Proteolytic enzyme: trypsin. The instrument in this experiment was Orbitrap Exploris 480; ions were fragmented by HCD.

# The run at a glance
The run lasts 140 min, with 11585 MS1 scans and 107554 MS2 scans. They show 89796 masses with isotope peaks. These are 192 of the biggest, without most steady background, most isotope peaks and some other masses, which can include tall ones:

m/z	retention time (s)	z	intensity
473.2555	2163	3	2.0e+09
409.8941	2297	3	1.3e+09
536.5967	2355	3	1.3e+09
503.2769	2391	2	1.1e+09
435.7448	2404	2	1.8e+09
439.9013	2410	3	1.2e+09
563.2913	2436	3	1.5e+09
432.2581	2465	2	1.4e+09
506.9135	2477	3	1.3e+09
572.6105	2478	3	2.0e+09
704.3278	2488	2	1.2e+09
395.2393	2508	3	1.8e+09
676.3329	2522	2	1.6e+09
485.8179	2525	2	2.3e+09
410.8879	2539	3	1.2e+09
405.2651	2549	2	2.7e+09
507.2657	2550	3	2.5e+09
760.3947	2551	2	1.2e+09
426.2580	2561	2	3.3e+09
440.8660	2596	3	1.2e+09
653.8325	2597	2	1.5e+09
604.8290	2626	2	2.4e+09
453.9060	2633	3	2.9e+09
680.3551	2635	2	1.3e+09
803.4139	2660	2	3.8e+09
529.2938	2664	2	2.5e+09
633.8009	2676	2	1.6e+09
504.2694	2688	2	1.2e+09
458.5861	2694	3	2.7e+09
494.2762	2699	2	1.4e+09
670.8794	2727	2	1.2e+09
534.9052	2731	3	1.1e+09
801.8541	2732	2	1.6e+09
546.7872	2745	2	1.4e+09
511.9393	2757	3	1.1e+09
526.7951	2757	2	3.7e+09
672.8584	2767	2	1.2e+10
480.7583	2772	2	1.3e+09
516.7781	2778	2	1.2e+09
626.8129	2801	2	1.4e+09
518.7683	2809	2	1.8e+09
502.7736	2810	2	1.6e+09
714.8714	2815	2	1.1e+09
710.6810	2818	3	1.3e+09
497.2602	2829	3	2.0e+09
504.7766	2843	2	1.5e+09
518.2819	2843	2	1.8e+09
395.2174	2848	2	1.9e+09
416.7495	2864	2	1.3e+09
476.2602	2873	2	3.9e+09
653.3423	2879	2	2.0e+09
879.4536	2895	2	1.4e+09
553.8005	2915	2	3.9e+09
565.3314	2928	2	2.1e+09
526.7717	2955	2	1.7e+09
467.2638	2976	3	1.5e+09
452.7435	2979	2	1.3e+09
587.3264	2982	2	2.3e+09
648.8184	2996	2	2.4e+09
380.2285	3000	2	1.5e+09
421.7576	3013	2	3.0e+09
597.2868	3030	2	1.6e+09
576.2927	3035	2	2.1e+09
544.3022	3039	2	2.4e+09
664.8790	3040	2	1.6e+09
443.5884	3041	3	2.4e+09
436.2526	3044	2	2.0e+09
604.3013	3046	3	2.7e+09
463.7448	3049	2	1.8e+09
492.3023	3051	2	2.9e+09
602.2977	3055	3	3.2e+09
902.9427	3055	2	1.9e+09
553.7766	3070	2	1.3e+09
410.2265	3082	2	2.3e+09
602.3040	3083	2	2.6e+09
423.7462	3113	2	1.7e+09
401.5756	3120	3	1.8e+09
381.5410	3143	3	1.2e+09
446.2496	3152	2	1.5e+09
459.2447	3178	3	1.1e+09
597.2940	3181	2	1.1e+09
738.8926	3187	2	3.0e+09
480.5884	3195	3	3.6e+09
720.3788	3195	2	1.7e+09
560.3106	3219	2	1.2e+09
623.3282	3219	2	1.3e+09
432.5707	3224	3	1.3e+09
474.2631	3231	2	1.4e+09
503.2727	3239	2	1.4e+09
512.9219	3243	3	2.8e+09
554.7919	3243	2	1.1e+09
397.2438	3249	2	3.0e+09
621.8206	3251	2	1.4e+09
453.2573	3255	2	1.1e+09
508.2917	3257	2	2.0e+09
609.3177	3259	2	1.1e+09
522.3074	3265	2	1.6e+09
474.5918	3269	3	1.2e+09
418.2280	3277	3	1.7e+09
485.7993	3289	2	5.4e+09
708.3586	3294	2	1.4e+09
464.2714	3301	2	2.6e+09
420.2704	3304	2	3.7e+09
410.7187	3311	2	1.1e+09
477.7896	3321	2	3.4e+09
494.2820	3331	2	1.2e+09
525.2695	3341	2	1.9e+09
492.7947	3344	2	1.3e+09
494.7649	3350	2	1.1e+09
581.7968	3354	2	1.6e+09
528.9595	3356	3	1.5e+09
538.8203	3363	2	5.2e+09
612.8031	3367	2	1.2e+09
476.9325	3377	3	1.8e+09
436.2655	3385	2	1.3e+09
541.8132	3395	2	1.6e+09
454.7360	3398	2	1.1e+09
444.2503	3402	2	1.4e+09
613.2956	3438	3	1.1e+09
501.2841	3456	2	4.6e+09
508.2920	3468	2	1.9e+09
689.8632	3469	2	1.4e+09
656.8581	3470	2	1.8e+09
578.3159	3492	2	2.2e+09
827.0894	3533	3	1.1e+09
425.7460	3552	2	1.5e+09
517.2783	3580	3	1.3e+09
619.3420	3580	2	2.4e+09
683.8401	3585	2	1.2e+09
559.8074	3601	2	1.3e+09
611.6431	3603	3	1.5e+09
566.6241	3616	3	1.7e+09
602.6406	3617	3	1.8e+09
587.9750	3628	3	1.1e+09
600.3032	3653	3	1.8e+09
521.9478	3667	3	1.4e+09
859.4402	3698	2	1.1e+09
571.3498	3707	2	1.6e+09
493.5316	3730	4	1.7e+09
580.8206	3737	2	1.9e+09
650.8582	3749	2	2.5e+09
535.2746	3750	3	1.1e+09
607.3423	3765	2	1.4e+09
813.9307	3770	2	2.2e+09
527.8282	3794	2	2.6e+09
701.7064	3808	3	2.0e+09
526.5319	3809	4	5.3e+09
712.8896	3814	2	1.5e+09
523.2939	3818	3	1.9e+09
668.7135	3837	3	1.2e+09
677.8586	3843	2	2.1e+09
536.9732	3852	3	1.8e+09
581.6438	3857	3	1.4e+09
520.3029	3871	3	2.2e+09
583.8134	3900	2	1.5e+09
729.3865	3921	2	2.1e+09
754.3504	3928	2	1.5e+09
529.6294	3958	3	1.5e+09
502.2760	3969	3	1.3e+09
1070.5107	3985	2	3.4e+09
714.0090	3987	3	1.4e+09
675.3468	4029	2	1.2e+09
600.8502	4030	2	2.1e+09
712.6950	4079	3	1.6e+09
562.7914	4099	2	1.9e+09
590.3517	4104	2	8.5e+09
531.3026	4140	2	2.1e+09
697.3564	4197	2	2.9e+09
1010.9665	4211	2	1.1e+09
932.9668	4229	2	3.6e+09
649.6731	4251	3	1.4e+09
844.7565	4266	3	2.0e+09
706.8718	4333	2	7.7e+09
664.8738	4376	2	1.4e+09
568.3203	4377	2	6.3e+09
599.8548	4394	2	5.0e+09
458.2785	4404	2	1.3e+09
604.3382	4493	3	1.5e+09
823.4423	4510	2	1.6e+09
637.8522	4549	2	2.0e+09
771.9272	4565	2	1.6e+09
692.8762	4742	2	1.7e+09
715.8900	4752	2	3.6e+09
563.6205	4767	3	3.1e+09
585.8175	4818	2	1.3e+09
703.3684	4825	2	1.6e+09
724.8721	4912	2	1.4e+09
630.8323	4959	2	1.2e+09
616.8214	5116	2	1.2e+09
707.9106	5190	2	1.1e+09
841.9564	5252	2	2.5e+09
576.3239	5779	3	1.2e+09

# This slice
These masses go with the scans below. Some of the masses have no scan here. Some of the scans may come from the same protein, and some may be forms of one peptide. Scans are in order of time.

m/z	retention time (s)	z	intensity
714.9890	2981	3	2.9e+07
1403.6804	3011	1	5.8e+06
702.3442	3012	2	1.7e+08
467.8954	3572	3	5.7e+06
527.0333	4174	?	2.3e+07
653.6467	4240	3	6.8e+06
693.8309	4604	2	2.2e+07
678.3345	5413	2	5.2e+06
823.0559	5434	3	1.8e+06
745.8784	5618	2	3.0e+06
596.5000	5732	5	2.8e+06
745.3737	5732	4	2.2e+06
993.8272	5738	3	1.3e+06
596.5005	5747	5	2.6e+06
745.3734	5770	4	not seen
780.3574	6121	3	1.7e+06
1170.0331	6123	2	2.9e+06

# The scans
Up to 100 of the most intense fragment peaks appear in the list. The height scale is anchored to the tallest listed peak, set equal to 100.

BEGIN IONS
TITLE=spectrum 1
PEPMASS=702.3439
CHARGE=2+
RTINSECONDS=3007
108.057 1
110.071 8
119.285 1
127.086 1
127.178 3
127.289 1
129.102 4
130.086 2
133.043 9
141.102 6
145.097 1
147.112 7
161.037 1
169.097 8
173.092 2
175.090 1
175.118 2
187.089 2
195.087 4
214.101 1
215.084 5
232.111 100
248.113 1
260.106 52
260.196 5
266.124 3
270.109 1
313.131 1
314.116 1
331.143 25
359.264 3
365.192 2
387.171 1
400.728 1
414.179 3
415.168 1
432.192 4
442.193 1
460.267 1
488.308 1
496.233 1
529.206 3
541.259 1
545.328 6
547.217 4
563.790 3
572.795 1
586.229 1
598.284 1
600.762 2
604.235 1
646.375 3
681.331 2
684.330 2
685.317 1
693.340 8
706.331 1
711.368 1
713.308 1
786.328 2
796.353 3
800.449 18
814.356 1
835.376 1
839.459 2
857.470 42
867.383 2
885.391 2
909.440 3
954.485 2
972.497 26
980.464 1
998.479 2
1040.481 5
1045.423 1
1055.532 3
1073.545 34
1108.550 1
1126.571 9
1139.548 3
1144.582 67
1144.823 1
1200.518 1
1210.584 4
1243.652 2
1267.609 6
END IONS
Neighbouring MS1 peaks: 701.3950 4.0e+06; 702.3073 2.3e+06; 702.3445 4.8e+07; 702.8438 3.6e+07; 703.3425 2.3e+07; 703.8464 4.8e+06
Proposed peptide: C(cam)VATDGPGTGEVLK
Est. probability: 0.99
Ion assignments:
y(1)-H2O: 129.102
y(1)-NH3: 130.086
a(1): 133.043
int AT-CO: 145.097
y(1): 147.112
int AT: 173.092
a(2): 232.111
b(2): 260.106
y(2): 260.196
int DGP: 270.109
b(3)-H2O: 313.131
b(3): 331.143
y(3): 359.264
y(8)++: 400.728
b(4)-H2O: 414.179
b(4): 432.192
int PGTGE: 442.193
y(4): 488.308
b(5)-H2O: 529.206
int PGTGEV: 541.259
y(5): 545.328
b(5): 547.217
y(12)-H2O++: 563.790
y(12)++: 572.795
b(6)-H2O: 586.229
b(6): 604.235
y(6): 646.375
parent-H2O++: 693.340
y(8): 800.449
y(9)-H2O: 839.459
y(9): 857.470
y(10)-H2O: 954.485
y(10): 972.497
b(11): 1045.423
y(11)-H2O: 1055.532
y(11): 1073.545
y(12)-H2O: 1126.571
y(12): 1144.582
y(13): 1243.652
Probably mixed in: HGAVMIDNSSAFR, 2+, precursor 702.84. Ions: y(1) 175.118, b(2) 195.087, b(3) 266.124, b(4) 365.192, b(5) 496.233, y(6) 681.331, y(7) 796.353, y(8) 909.440, y(9) 1040.481, y(10) 1139.548, y(11) 1210.584, y(12) 1267.609

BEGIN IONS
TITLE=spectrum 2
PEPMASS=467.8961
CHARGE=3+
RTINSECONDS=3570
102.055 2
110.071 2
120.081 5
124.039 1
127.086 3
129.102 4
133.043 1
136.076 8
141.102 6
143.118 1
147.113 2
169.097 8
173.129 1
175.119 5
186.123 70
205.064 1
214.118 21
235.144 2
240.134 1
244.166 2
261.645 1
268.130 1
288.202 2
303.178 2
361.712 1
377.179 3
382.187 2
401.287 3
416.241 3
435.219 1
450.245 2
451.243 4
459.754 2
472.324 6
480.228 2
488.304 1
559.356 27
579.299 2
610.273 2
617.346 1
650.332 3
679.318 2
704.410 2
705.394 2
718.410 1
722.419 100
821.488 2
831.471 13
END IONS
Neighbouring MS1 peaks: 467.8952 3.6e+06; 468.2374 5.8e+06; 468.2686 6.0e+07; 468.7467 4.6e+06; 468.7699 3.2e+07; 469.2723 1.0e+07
Proposed peptide: PFHPAELC(cam)FGAR
Est. probability: 0.85
Alternatives: something else (confidence 0.15)
Ion assignments:
Imm-E: 102.055
Imm-H: 110.071
Imm-F: 120.081
Imm-C(cam): 133.043
y(1): 175.119
y(3): 303.178
b(3): 382.187
y(4): 450.245
y(5): 610.273
b(6): 679.318

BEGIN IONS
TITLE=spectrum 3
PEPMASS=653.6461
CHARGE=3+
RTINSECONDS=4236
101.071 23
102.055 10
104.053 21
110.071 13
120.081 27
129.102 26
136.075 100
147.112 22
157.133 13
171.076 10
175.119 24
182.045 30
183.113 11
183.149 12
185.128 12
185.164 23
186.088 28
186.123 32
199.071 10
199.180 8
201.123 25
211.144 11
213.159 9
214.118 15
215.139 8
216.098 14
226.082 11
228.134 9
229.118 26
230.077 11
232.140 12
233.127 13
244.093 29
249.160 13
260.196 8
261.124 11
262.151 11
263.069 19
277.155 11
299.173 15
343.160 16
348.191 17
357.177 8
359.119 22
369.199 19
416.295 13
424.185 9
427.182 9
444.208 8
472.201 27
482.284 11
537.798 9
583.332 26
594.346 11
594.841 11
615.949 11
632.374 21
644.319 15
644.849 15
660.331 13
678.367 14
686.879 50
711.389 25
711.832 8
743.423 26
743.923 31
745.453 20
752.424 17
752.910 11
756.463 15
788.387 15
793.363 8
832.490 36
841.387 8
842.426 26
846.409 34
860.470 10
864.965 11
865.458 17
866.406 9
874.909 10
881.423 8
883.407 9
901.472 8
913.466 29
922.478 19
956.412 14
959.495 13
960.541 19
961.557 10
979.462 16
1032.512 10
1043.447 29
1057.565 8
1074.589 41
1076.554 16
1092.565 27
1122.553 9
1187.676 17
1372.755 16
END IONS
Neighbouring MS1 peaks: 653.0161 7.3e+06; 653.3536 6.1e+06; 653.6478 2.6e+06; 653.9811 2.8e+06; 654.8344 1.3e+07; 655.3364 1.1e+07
Proposed peptide: LPYYMNTYAMQTIHGR
Est. probability: 0.99
Ion assignments:
Imm-Q: 101.071
Imm-M: 104.053
Imm-H: 110.071
Imm-Y: 136.075
y(1): 175.119
a(2): 183.149
b(2): 211.144
y(2): 232.140
y(3): 369.199
int PYY: 424.185
y(4): 482.284
y(5): 583.332
y(15)+++: 615.949
y(6): 711.389
y(12)++: 711.832
y(13)++: 793.363
y(7): 842.426
y(14)++: 874.909
b(7): 883.407
y(8): 913.466
Probably mixed in: LAYLWDAQQAK, 2+, precursor 653.84. Ions: y(1) 147.112, b(2) 185.128, b(3) 348.191, y(6) 660.331, y(7) 846.409, y(8) 959.495, y(9) 1122.553

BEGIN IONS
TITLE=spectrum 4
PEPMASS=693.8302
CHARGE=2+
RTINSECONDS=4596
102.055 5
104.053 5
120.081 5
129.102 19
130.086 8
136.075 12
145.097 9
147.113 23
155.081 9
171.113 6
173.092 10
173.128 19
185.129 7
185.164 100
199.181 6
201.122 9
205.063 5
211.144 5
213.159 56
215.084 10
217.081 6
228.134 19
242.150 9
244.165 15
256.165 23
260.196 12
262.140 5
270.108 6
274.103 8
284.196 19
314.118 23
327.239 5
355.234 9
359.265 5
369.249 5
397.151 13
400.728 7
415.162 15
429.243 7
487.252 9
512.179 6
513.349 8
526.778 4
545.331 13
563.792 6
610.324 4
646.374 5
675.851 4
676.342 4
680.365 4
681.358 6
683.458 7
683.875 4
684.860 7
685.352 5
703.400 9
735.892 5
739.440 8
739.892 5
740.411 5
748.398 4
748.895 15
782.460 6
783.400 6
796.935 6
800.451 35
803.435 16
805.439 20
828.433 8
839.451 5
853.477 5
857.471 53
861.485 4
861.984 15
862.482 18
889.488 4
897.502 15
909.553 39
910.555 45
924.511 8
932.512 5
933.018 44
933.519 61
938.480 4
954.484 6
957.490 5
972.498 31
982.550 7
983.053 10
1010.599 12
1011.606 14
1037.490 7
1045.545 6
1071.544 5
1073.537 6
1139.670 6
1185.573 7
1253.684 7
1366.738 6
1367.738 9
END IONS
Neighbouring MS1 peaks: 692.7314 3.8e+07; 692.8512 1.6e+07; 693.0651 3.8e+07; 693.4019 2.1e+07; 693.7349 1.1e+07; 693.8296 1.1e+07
Relative to scan 1, this peptide measures about 17.03 Da lighter. Shared peaks include scan 1's y(3), y(5), y(6), y(8), y(8)++, y(9), y(10) and y(11). Shifted by that mass: scan 1's b(3) to 314.118, b(4) to 415.162.
Proposed peptide: C(pyrocam)VATDGPGTGEVLK
Est. probability: 0.70
Alternatives: something else (confidence 0.30)
Ion assignments:
Imm-E: 102.055
y(1)-H2O: 129.102
y(1)-NH3: 130.086
y(1): 147.113
a(2): 215.084
y(2): 260.196
int DGP: 270.108
int TDG: 274.103
b(3): 314.118
y(3): 359.265
b(4)-H2O: 397.151
y(8)++: 400.728
b(4): 415.162
y(9)++: 429.243
b(5)-H2O: 512.179
y(5): 545.331
y(12)-H2O++: 563.792
y(6): 646.374
y(7): 703.400
y(8): 800.451
y(9)-H2O: 839.451
y(9): 857.471
y(10)-H2O: 954.484
y(10): 972.498
y(11): 1073.537

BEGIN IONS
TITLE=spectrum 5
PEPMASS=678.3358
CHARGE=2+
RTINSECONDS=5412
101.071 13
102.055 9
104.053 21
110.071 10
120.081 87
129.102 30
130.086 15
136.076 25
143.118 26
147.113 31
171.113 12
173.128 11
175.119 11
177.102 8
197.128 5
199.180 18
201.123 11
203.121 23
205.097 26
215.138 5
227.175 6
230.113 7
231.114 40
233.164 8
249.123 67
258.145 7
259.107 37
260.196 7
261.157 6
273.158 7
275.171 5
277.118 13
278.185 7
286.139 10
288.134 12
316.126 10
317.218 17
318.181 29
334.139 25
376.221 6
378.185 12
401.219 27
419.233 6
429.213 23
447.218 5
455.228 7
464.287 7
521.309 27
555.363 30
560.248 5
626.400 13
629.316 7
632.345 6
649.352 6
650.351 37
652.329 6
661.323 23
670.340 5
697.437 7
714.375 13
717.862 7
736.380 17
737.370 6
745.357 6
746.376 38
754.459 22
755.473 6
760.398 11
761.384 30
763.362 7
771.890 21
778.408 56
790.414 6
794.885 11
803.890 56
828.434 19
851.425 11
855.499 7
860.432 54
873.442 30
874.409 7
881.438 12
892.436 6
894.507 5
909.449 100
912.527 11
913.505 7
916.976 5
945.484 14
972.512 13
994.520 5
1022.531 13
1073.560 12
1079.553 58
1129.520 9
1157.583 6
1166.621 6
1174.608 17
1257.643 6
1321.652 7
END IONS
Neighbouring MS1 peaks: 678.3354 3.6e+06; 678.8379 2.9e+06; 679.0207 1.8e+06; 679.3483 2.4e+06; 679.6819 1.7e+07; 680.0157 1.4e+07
Proposed peptide: EFGLMQEGFGLK
Est. probability: 0.99
Ion assignments:
Imm-Q: 101.071
a(1): 102.055
Imm-M: 104.053
Imm-F: 120.081
y(1)-H2O: 129.102
y(1)-NH3: 130.086
int GL-CO: 143.118
y(1): 147.113
int GL: 171.113
int FG-CO: 177.102
int FG: 205.097
a(2): 249.123
b(2)-H2O: 259.107
y(2): 260.196
b(2): 277.118
b(3)-H2O: 316.126
y(3): 317.218
int FGL: 318.181
b(3): 334.139
b(4)-H2O: 429.213
y(8)++: 455.228
y(4): 464.287
y(5): 521.309
b(5)-H2O: 560.248
y(6)-H2O: 632.345
y(6): 650.351
y(7)-H2O: 760.398
y(7)-NH3: 761.384
y(7): 778.408
y(8): 909.449
y(9): 1022.531
y(10): 1079.553
Probably mixed in: MVFITAGMGGGTGTGAAPVIAR, 3+, precursor 679.02. Ions: y(1) 175.119, b(2) 231.114, b(3) 378.185, y(5) 555.363, y(6) 626.400, y(7) 697.437, y(8) 754.459, y(9) 855.499, y(10) 912.527

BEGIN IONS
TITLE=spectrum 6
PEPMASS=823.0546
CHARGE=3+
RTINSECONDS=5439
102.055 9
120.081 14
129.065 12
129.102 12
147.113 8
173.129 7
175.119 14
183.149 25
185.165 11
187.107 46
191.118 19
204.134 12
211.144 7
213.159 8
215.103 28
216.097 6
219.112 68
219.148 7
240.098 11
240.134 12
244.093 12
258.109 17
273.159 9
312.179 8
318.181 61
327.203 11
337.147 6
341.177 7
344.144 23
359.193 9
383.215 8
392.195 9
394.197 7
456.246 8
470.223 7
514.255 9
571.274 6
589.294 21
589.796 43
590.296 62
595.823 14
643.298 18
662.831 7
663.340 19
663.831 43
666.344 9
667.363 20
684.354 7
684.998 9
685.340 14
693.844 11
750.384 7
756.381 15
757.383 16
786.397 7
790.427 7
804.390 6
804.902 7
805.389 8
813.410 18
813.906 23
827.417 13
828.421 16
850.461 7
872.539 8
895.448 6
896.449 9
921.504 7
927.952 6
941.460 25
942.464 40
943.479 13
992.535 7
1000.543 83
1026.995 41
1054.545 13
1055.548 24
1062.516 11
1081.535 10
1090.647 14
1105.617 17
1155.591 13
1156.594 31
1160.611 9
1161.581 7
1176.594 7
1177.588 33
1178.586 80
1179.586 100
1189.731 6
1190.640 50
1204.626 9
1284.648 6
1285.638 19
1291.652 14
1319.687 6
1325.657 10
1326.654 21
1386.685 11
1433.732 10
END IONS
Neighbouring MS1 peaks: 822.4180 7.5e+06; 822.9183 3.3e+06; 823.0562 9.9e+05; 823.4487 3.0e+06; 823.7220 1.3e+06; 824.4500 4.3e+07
Proposed peptide: DVEAPTYDDAVMEQIEEVSAKK
Est. probability: 0.90
Ion assignments:
Imm-E: 102.055
y(1)-H2O: 129.102
y(1): 147.113
a(2): 187.107
b(2): 215.103
b(3): 344.144
y(7): 790.427
y(16)++: 927.952
y(18)++: 1026.995
y(19)++: 1062.516
y(10): 1160.611
y(11): 1291.652
Probably mixed in: IVNEPTAAALAYGLDK, 2+, precursor 823.44. Ions: b(2) 213.159, b(3) 327.203, b(4) 456.246, y(6) 666.344, y(8) 850.461, y(9) 921.504, y(10) 992.535, y(12) 1190.640, y(13) 1319.687, y(14) 1433.732

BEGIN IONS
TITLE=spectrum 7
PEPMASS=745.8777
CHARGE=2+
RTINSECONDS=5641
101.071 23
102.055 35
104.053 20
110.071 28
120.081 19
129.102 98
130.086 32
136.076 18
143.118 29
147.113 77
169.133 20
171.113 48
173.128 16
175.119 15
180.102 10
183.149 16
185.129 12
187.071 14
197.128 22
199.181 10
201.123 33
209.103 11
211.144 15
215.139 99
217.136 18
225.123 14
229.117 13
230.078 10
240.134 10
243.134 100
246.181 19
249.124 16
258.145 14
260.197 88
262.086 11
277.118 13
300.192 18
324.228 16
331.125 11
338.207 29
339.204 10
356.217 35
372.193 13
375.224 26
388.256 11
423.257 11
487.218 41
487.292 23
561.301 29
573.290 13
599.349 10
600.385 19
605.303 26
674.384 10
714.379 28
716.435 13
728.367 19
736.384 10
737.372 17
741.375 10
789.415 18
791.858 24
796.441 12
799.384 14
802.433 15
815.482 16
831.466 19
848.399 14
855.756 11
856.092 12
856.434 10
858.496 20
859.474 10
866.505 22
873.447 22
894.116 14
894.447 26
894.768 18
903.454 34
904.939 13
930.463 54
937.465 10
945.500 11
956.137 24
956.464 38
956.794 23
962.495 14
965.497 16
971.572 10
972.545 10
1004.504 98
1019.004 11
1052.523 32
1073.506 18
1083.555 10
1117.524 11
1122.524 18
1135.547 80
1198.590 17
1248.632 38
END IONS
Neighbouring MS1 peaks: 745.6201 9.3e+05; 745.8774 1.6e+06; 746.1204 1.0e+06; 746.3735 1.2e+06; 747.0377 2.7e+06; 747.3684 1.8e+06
Proposed peptide: ELLMTNDIWEVK
Est. probability: 0.99
Ion assignments:
a(1): 102.055
Imm-M: 104.053
y(1)-H2O: 129.102
y(1)-NH3: 130.086
y(1): 147.113
a(2): 215.139
b(2)-H2O: 225.123
b(2): 243.134
y(2): 246.181
int TND: 331.125
b(3)-H2O: 338.207
b(3): 356.217
y(3): 375.224
y(4): 561.301
y(5): 674.384
parent-NH3++: 737.372
y(6): 789.415
y(7): 903.454
b(8): 930.463
y(8): 1004.504
y(9)-H2O: 1117.524
y(9): 1135.547
y(10): 1248.632

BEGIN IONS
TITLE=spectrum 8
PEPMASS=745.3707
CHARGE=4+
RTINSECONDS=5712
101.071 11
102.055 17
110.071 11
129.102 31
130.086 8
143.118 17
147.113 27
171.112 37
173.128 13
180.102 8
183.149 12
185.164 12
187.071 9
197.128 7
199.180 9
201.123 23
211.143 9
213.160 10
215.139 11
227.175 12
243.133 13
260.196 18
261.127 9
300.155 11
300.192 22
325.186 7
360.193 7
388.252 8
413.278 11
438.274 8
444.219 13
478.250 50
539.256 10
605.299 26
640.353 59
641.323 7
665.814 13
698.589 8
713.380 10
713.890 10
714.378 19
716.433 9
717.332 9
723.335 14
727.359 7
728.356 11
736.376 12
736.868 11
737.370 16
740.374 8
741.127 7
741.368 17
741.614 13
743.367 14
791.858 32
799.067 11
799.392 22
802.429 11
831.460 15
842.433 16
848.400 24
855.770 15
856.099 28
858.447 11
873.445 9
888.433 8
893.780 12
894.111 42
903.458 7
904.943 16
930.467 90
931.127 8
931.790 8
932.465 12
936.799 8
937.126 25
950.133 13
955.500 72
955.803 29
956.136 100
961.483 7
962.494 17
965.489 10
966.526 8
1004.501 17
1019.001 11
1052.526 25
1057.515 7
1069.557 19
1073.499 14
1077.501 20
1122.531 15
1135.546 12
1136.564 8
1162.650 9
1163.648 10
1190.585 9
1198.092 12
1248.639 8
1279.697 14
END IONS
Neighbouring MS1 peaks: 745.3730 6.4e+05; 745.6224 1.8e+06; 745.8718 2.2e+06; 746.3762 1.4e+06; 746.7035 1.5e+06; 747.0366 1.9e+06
Proposed peptide: LGENGITEKDILIHDAHC(cam)MDNTLQLK
Est. probability: 0.99
Ion assignments:
Imm-Q: 101.071
Imm-E: 102.055
Imm-H: 110.071
y(1)-H2O: 129.102
y(1)-NH3: 130.086
a(2): 143.118
y(1): 147.113
b(2): 171.112
y(2): 260.196
b(3): 300.155
y(3): 388.252
y(11)+++: 444.219
y(16)+++: 641.323
y(11)++: 665.814
y(6): 716.433
y(12)++: 723.335
parent-NH3++++: 741.127
y(13)++: 791.858
y(20)+++: 799.067
y(7): 831.460
y(14)++: 848.400
y(22)+++: 855.770
y(22)+++ iso1: 856.099
y(23)+++: 893.780
y(15)++: 904.943
y(24)+++: 936.799
y(24)+++ iso1: 937.126
y(25)+++: 955.803
y(16)++: 961.483
y(8): 962.494
y(17)++: 1019.001
b(10): 1057.515
y(9): 1122.531
y(20)++: 1198.092

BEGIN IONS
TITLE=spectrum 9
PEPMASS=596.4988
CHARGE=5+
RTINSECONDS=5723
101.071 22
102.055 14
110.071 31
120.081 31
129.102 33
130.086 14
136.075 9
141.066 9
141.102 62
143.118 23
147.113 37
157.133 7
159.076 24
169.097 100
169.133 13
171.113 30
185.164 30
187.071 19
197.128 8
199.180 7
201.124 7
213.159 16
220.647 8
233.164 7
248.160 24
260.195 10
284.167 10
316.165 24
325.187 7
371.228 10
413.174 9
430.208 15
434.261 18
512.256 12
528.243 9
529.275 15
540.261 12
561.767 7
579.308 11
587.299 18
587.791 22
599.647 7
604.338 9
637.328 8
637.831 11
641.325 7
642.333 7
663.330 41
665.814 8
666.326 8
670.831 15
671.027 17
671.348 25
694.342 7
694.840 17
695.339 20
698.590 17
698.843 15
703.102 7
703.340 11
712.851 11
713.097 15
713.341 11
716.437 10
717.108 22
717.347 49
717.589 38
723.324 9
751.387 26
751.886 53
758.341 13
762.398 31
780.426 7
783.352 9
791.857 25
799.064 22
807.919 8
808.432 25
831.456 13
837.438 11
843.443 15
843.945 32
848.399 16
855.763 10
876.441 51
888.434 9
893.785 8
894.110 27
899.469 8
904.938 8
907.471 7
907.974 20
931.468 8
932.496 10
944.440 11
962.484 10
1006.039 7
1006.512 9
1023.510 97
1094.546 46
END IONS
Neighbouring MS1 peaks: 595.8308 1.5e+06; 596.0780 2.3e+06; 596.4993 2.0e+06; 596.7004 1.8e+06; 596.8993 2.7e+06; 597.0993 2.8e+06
The same neutral mass as scan 8, in a different charge state and at about the same time. The peaks in common include that scan's y(12)++, y(13)++, y(14)++, y(15)++, y(16)+++, y(20)+++, y(22)+++ and y(23)+++.
Proposed peptide: LGENGITEKDILIHDAHC(cam)MDNTLQLK
Est. probability: 0.99
Ion assignments:
Imm-Q: 101.071
Imm-E: 102.055
Imm-H: 110.071
y(1)-H2O: 129.102
y(1)-NH3: 130.086
a(2): 143.118
y(1): 147.113
b(2): 171.113
y(2): 260.195
y(3)-NH3: 371.228
y(13)+++: 528.243
y(9)++: 561.767
y(16)+++: 641.325
y(11)++: 665.814
y(12)++: 723.324
y(13)-NH3++: 783.352
y(13)++: 791.857
y(20)+++: 799.064
y(7): 831.456
y(14)++: 848.399
y(22)+++: 855.763
y(23)+++: 893.785
y(15)++: 904.938

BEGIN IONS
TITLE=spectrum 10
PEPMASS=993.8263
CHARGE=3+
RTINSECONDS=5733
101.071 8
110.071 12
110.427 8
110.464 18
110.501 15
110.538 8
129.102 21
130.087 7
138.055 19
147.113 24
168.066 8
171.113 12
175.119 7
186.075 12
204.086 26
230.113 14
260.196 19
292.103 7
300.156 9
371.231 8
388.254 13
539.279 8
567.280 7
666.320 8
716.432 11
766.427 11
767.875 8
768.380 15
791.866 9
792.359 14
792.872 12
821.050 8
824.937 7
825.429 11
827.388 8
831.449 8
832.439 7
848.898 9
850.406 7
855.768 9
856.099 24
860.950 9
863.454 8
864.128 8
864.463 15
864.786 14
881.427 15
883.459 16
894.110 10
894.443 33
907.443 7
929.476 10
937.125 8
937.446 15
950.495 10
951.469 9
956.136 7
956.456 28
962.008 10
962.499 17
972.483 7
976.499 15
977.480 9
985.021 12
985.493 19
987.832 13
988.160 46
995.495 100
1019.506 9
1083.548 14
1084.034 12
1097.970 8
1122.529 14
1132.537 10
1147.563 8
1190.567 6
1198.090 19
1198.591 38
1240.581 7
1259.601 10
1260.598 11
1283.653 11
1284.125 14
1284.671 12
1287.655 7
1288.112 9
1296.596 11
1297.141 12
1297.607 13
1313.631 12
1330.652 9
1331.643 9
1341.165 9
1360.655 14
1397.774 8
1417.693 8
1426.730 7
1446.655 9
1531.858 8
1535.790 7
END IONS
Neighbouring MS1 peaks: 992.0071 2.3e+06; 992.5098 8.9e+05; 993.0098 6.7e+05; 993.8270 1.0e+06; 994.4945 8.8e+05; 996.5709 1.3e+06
Against scan 9, this peptide measures about 1.00 Da heavier. Shared peaks include scan 9's b(2), y(1), y(2), y(7) and y(13)++. Moved by the same mass, divided by the ion's charge: that scan's y(23)+++ to 894.110.
Proposed peptide: LGEN(deam)GITEKDILIHDAHC(cam)MDNTLQLK
Est. probability: 0.70
Alternatives: something else (confidence 0.30)
Ion assignments:
Imm-Q: 101.071
Imm-H: 110.071
y(1)-H2O: 129.102
y(1)-NH3: 130.087
y(1): 147.113
b(2): 171.113
y(2): 260.196
b(3): 300.156
y(3)-NH3: 371.231
y(3): 388.254
b(6)-H2O: 567.280
y(6): 716.432
y(13)++: 791.866
b(15)++: 825.429
y(7): 831.449
b(16)++: 860.950
y(23)+++: 894.110
b(17)++: 929.476
y(24)+++: 937.125
y(25)+++: 956.136
y(8): 962.499
parent-H2O+++: 987.832
parent-NH3+++: 988.160
y(9): 1122.529
b(20)++: 1132.537
y(19)++: 1147.563
y(20)++: 1198.090
y(20)++ iso1: 1198.591
y(10): 1259.601
y(10) iso1: 1260.598
b(12): 1284.671
b(23)-NH3++: 1288.112
b(23)++: 1296.596
y(23)-H2O++: 1331.643
b(24)++: 1360.655
b(13): 1397.774

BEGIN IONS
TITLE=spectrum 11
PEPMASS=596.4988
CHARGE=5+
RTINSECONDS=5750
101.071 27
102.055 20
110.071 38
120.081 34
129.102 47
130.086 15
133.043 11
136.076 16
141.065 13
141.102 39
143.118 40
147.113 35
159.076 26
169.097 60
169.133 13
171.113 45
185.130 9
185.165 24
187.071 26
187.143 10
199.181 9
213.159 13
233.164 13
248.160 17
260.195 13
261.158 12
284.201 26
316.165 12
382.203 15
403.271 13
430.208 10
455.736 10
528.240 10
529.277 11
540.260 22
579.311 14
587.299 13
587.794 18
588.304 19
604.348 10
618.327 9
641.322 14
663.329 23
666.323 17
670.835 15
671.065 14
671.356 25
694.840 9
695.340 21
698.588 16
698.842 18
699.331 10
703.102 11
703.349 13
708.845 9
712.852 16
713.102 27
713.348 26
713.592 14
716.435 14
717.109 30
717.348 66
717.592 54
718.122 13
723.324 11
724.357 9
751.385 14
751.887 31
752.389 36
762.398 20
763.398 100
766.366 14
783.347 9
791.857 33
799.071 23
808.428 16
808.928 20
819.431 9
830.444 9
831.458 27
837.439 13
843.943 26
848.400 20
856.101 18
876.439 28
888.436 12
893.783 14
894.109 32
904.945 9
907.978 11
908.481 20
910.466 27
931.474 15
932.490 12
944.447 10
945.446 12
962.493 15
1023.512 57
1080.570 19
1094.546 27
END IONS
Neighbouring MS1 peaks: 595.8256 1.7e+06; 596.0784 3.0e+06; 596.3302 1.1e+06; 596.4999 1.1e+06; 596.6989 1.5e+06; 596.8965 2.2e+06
Same precursor as scan 9 and at about the same time. Shared peaks include scan 9's y(12)++, y(13)++, y(13)+++, y(14)++, y(15)++, y(16)+++, y(20)+++ and y(23)+++.
Proposed peptide: LGENGITEKDILIHDAHC(cam)MDNTLQLK
Est. probability: 0.99
Ion assignments:
Imm-Q: 101.071
Imm-E: 102.055
Imm-H: 110.071
y(1)-H2O: 129.102
y(1)-NH3: 130.086
Imm-C(cam): 133.043
a(2): 143.118
y(1): 147.113
b(2): 171.113
y(2): 260.195
y(13)+++: 528.240
y(16)+++: 641.322
y(6): 716.435
y(12)++: 723.324
y(13)-NH3++: 783.347
y(13)++: 791.857
y(20)+++: 799.071
y(7): 831.458
y(14)++: 848.400
y(23)+++: 893.783
y(23)+++ iso1: 894.109
y(15)++: 904.945
y(8): 962.493

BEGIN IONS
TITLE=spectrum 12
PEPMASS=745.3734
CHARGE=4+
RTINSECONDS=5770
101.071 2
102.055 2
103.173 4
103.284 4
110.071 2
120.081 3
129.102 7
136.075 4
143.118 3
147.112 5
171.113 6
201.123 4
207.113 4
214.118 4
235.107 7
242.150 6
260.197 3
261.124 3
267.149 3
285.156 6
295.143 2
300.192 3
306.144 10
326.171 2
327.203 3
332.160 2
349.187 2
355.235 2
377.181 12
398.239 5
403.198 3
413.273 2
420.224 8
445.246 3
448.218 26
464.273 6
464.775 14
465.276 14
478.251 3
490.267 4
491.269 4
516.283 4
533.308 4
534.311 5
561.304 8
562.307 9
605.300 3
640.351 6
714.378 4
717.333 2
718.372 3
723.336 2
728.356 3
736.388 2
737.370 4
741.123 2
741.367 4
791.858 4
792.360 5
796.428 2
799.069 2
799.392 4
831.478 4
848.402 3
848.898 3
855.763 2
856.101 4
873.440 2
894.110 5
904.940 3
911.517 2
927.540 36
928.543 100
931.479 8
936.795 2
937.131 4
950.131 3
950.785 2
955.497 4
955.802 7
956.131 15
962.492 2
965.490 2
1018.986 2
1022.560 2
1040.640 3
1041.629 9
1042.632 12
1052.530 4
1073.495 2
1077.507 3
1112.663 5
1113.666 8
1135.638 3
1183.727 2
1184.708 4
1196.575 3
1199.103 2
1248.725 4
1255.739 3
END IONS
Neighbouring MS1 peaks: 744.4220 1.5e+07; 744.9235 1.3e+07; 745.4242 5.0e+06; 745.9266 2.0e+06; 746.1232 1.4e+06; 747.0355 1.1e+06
The same neutral mass as scan 9, at another charge. The peaks in common include that scan's y(1), y(2), y(12)++, y(13)++, y(14)++, y(15)++, y(20)+++ and y(22)+++.
Proposed peptide: LGENGITEKDILIHDAHC(cam)MDNTLQLK
Est. probability: 0.90
Ion assignments:
Imm-Q: 101.071
Imm-E: 102.055
Imm-H: 110.071
y(1)-H2O: 129.102
a(2): 143.118
y(1): 147.112
b(2): 171.113
y(2): 260.197
y(12)++: 723.336
parent-NH3++++: 741.123
parent-NH3++++ iso1: 741.367
y(13)++: 791.858
y(13)++ iso1: 792.360
y(20)+++: 799.069
y(14)++: 848.402
y(14)++ iso1: 848.898
y(22)+++: 855.763
y(22)+++ iso1: 856.101
y(15)++: 904.940
y(24)+++: 936.795
y(24)+++ iso1: 937.131
y(25)+++: 955.802
y(25)+++ iso1: 956.131
y(8): 962.492
y(17)++: 1018.986
Probably mixed in: AYAAAIPPLQAFVR, 2+, precursor 744.42. Ions: b(2) 235.107, b(3) 306.144, b(4) 377.181, b(5) 448.218, b(6) 561.304, y(8) 927.540

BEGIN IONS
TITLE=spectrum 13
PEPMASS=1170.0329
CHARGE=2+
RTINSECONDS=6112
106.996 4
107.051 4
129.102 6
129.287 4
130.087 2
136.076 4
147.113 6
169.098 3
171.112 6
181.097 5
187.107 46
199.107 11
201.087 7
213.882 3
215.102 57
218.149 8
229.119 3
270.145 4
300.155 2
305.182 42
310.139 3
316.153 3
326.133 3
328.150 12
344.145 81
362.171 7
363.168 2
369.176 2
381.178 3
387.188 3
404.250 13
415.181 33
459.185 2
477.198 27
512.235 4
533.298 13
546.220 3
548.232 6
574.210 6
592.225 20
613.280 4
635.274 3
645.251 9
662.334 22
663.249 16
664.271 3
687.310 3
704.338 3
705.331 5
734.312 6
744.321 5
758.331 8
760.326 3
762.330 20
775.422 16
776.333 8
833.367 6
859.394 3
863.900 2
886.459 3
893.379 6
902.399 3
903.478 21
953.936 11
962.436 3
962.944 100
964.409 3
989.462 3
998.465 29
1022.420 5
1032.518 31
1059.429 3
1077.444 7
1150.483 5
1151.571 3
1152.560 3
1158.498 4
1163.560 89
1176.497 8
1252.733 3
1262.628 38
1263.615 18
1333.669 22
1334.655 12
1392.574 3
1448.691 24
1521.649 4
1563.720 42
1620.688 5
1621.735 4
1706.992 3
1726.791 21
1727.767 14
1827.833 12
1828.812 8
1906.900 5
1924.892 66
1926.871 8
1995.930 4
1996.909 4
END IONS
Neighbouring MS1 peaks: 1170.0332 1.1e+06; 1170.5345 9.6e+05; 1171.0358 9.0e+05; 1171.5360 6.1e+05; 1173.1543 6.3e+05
Against scan 6, this peptide measures about 128.09 Da lighter. The peaks in common include that scan's b(2), b(3) and y(1). Moved by the same mass, divided by the ion's charge: scan 6's y(7) to 662.334 (y(6) here), y(10) to 1032.518 (y(9) here), y(11) to 1163.560 (y(10) here), y(16)++ to 863.900 (y(15)++ here), y(18)++ to 962.944 (y(17)++ here).
Proposed peptide: DVEAPTYDDAVMEQIEEVSAK
Est. probability: 0.99
Ion assignments:
y(1)-H2O: 129.102
y(1)-NH3: 130.087
Imm-Y: 136.076
y(1): 147.113
int AP: 169.098
int AV: 171.112
int PT-H2O: 181.097
a(2): 187.107
int PT: 199.107
int EA: 201.087
b(2): 215.102
y(2): 218.149
int VE: 229.119
int APT: 270.145
int VEA: 300.155
y(3): 305.182
a(3): 316.153
b(3)-H2O: 326.133
b(3): 344.145
int PTY: 362.171
a(4): 387.188
y(4): 404.250
b(4): 415.181
int PTYD: 477.198
b(5): 512.235
y(5): 533.298
int PTYDD: 592.225
b(6): 613.280
y(6): 662.334
b(7)-H2O: 758.331
y(7): 775.422
y(15)++: 863.900
y(8)-NH3: 886.459
y(8): 903.478
y(17)-H2O++: 953.936
y(17)++: 962.944
y(18)-H2O++: 989.462
y(18)++: 998.465
y(9): 1032.518
b(10)-H2O: 1059.429
b(10): 1077.444
b(11)-H2O: 1158.498
y(10): 1163.560
b(11): 1176.497
y(11): 1262.628
y(12): 1333.669
y(13): 1448.691
y(14): 1563.720
y(15): 1726.791
y(16): 1827.833
y(17): 1924.892
y(18): 1995.930

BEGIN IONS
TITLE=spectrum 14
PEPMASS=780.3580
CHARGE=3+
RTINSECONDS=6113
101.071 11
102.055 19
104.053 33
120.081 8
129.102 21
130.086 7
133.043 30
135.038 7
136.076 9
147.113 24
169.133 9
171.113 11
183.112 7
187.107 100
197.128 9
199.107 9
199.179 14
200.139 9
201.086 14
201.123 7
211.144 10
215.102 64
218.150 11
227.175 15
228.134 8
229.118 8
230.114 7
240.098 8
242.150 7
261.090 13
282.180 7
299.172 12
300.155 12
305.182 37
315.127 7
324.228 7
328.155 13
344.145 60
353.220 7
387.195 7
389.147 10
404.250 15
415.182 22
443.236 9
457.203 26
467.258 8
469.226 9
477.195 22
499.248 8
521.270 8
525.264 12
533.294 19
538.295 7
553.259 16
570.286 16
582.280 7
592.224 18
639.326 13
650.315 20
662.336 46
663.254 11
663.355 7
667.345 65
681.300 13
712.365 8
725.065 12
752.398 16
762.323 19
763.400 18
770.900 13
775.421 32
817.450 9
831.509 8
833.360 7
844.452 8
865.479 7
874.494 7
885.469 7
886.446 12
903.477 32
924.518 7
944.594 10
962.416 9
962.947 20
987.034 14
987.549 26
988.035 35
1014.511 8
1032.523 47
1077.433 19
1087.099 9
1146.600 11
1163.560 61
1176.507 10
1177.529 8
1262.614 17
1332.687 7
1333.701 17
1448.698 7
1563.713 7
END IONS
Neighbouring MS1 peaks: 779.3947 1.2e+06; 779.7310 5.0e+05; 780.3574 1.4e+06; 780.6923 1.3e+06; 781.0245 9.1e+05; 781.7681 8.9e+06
The same neutral mass as scan 13, at another charge and at about the same time. Shared peaks include scan 13's y(6), y(7), y(8), y(9), y(10), y(13), y(14) and y(17)++.
Proposed peptide: DVEAPTYDDAVMEQIEEVSAK
Est. probability: 0.99
Ion assignments:
Imm-Q: 101.071
Imm-E: 102.055
Imm-M: 104.053
y(1)-H2O: 129.102
y(1)-NH3: 130.086
Imm-Y: 136.076
y(1): 147.113
int AV: 171.113
a(2): 187.107
int PT: 199.107
y(2)-H2O: 200.139
int EA: 201.086
y(2)-NH3: 201.123
b(2): 215.102
y(2): 218.150
int VE: 229.118
int QI: 242.150
int ME: 261.090
int VEA: 300.155
y(3): 305.182
b(3): 344.145
int MEQ: 389.147
y(4): 404.250
b(4): 415.182
y(8)-H2O++: 443.236
int PTYD: 477.195
y(5): 533.294
y(10)++: 582.280
int PTYDD: 592.224
y(6): 662.336
y(7): 775.421
y(8)-H2O: 885.469
y(8)-NH3: 886.446
y(8): 903.477
y(17)++: 962.947
y(9)-H2O: 1014.511
y(9): 1032.523
b(10): 1077.433
y(10): 1163.560
b(11): 1176.507
y(13): 1448.698
y(14): 1563.713

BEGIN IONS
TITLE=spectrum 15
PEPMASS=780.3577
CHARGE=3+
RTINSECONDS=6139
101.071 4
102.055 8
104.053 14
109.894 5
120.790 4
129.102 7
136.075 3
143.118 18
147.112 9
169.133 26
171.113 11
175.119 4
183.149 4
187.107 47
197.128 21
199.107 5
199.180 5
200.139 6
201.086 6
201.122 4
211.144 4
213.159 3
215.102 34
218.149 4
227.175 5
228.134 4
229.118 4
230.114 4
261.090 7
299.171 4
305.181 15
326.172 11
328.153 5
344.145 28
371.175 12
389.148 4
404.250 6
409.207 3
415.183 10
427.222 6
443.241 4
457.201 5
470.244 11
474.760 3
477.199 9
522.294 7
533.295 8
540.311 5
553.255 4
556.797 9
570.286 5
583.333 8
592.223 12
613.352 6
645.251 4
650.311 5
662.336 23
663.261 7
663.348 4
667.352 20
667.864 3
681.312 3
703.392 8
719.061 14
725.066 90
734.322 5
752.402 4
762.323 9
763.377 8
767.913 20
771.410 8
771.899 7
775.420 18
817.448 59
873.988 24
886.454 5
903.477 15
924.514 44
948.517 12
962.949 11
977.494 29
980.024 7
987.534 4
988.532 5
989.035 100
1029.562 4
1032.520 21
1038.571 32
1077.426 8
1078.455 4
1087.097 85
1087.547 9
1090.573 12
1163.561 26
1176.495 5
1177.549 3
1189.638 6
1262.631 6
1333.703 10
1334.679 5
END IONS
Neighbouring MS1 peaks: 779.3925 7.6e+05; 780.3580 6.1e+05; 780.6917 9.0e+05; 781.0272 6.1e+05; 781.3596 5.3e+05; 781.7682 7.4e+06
The same neutral mass as scan 13, at another charge and at about the same time. Shared peaks include scan 13's y(5), y(6), y(7), y(8), y(9), y(10), y(11) and y(17)++.
Proposed peptide: DVEAPTYDDAVMEQIEEVSAK
Est. probability: 0.99
Ion assignments:
Imm-Q: 101.071
Imm-E: 102.055
Imm-M: 104.053
y(1)-H2O: 129.102
Imm-Y: 136.075
y(1): 147.112
a(2): 187.107
y(2)-H2O: 200.139
y(2)-NH3: 201.122
b(2): 215.102
y(2): 218.149
y(3): 305.181
b(3): 344.145
int MEQ: 389.148
y(4): 404.250
b(4): 415.183
y(8)-H2O++: 443.241
int PTYD: 477.199
y(5): 533.295
int PTYDD: 592.223
y(6): 662.336
int PTYDDA: 663.261
y(7): 775.420
y(8)-NH3: 886.454
y(8): 903.477
y(17)++: 962.949
y(9): 1032.520
b(10): 1077.426
y(10): 1163.561
b(11): 1176.495
y(11): 1262.631

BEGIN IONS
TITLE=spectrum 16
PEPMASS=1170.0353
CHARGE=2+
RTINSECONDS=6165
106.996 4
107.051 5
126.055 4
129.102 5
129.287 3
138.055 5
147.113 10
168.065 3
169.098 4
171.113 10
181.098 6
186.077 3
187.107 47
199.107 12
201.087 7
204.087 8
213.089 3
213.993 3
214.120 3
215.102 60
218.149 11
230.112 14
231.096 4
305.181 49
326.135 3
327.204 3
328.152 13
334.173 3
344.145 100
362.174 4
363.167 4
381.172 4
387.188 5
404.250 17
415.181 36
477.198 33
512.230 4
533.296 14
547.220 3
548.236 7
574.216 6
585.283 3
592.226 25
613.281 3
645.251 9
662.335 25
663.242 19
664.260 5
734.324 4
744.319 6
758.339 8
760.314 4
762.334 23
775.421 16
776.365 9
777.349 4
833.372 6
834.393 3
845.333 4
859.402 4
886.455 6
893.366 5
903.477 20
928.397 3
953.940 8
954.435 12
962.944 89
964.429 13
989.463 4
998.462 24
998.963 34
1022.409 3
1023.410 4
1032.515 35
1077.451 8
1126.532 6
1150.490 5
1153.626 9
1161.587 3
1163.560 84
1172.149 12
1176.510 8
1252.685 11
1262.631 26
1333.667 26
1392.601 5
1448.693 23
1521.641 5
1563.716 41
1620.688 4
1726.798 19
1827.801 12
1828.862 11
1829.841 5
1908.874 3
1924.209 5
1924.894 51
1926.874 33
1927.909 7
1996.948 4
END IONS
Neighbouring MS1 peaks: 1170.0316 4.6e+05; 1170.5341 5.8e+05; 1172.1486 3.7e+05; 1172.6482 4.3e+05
The same neutral mass as scan 14, in a different charge state. Recurring here: scan 14's y(6), y(7), y(8), y(9), y(10), y(13), y(14) and y(17)++.
Proposed peptide: DVEAPTYDDAVMEQIEEVSAK
Est. probability: 0.99
Ion assignments:
y(1)-H2O: 129.102
y(1): 147.113
int AP: 169.098
int AV: 171.113
int PT-H2O: 181.098
a(2): 187.107
int PT: 199.107
int EA: 201.087
b(2): 215.102
y(2): 218.149
y(3): 305.181
b(3)-H2O: 326.135
b(3): 344.145
a(4): 387.188
y(4): 404.250
b(4): 415.181
int PTYD: 477.198
b(5): 512.230
y(5): 533.296
a(6): 585.283
int PTYDD: 592.226
b(6): 613.281
y(6): 662.335
b(7)-H2O: 758.339
y(7): 775.421
y(8)-NH3: 886.455
y(8): 903.477
y(17)-H2O++: 953.940
y(17)-NH3++: 954.435
y(17)++: 962.944
y(18)-H2O++: 989.463
y(18)++: 998.462
y(18)++ iso1: 998.963
y(9): 1032.515
y(10): 1163.560
b(11): 1176.510
y(11): 1262.631
y(12): 1333.667
y(13): 1448.693
y(14): 1563.716
y(15): 1726.798
y(17): 1924.894

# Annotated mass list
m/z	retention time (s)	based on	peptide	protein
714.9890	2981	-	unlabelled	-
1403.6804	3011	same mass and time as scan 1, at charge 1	C(cam)VATDGPGTGEVLK	2-oxoacid:ferredoxin oxidoreductase subunit beta (A0A415AEY9)
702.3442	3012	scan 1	C(cam)VATDGPGTGEVLK	2-oxoacid:ferredoxin oxidoreductase subunit beta (A0A415AEY9)
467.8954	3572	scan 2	PFHPAELC(cam)FGAR	2-oxoacid:ferredoxin oxidoreductase subunit beta (A0A415AEY9)
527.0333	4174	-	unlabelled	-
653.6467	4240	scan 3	LPYYMNTYAMQTIHGR	2-oxoacid:ferredoxin oxidoreductase subunit beta (A0A415AEY9)
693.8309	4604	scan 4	C(pyrocam)VATDGPGTGEVLK (uncertain)	2-oxoacid:ferredoxin oxidoreductase subunit beta (A0A415AEY9), if the peptide is right
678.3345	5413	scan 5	EFGLMQEGFGLK	2-oxoacid:ferredoxin oxidoreductase subunit beta (A0A415AEY9)
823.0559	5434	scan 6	DVEAPTYDDAVMEQIEEVSAKK	2-oxoacid:ferredoxin oxidoreductase subunit beta (A0A415AEY9)
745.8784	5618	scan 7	ELLMTNDIWEVK	2-oxoacid:ferredoxin oxidoreductase subunit beta (A0A415AEY9)
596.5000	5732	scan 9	LGENGITEKDILIHDAHC(cam)MDNTLQLK	2-oxoacid:ferredoxin oxidoreductase subunit beta (A0A415AEY9)
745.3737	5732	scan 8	LGENGITEKDILIHDAHC(cam)MDNTLQLK	2-oxoacid:ferredoxin oxidoreductase subunit beta (A0A415AEY9)
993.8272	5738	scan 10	LGEN(deam)GITEKDILIHDAHC(cam)MDNTLQLK (uncertain)	2-oxoacid:ferredoxin oxidoreductase subunit beta (A0A415AEY9), if the peptide is right
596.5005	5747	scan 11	LGENGITEKDILIHDAHC(cam)MDNTLQLK	2-oxoacid:ferredoxin oxidoreductase subunit beta (A0A415AEY9)
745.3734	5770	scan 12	LGENGITEKDILIHDAHC(cam)MDNTLQLK	2-oxoacid:ferredoxin oxidoreductase subunit beta (A0A415AEY9)
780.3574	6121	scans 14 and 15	DVEAPTYDDAVMEQIEEVSAK	2-oxoacid:ferredoxin oxidoreductase subunit beta (A0A415AEY9)
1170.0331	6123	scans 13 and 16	DVEAPTYDDAVMEQIEEVSAK	2-oxoacid:ferredoxin oxidoreductase subunit beta (A0A415AEY9)

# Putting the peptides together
- Scans 1, 2, 3, 5, 6, 7, 8, 9, 11, 12, 13, 14, 15 and 16: 8 peptides of 2-oxoacid:ferredoxin oxidoreductase subunit beta (EAJ06_00470, A0A415AEY9, Bacteroides intestinalis). These scans cover residues 55-70, 152-163, 170-183, 237-248, 252-277, 295-316 and 323-334 of its 334 residues. Scans 4 and 10 may belong here too.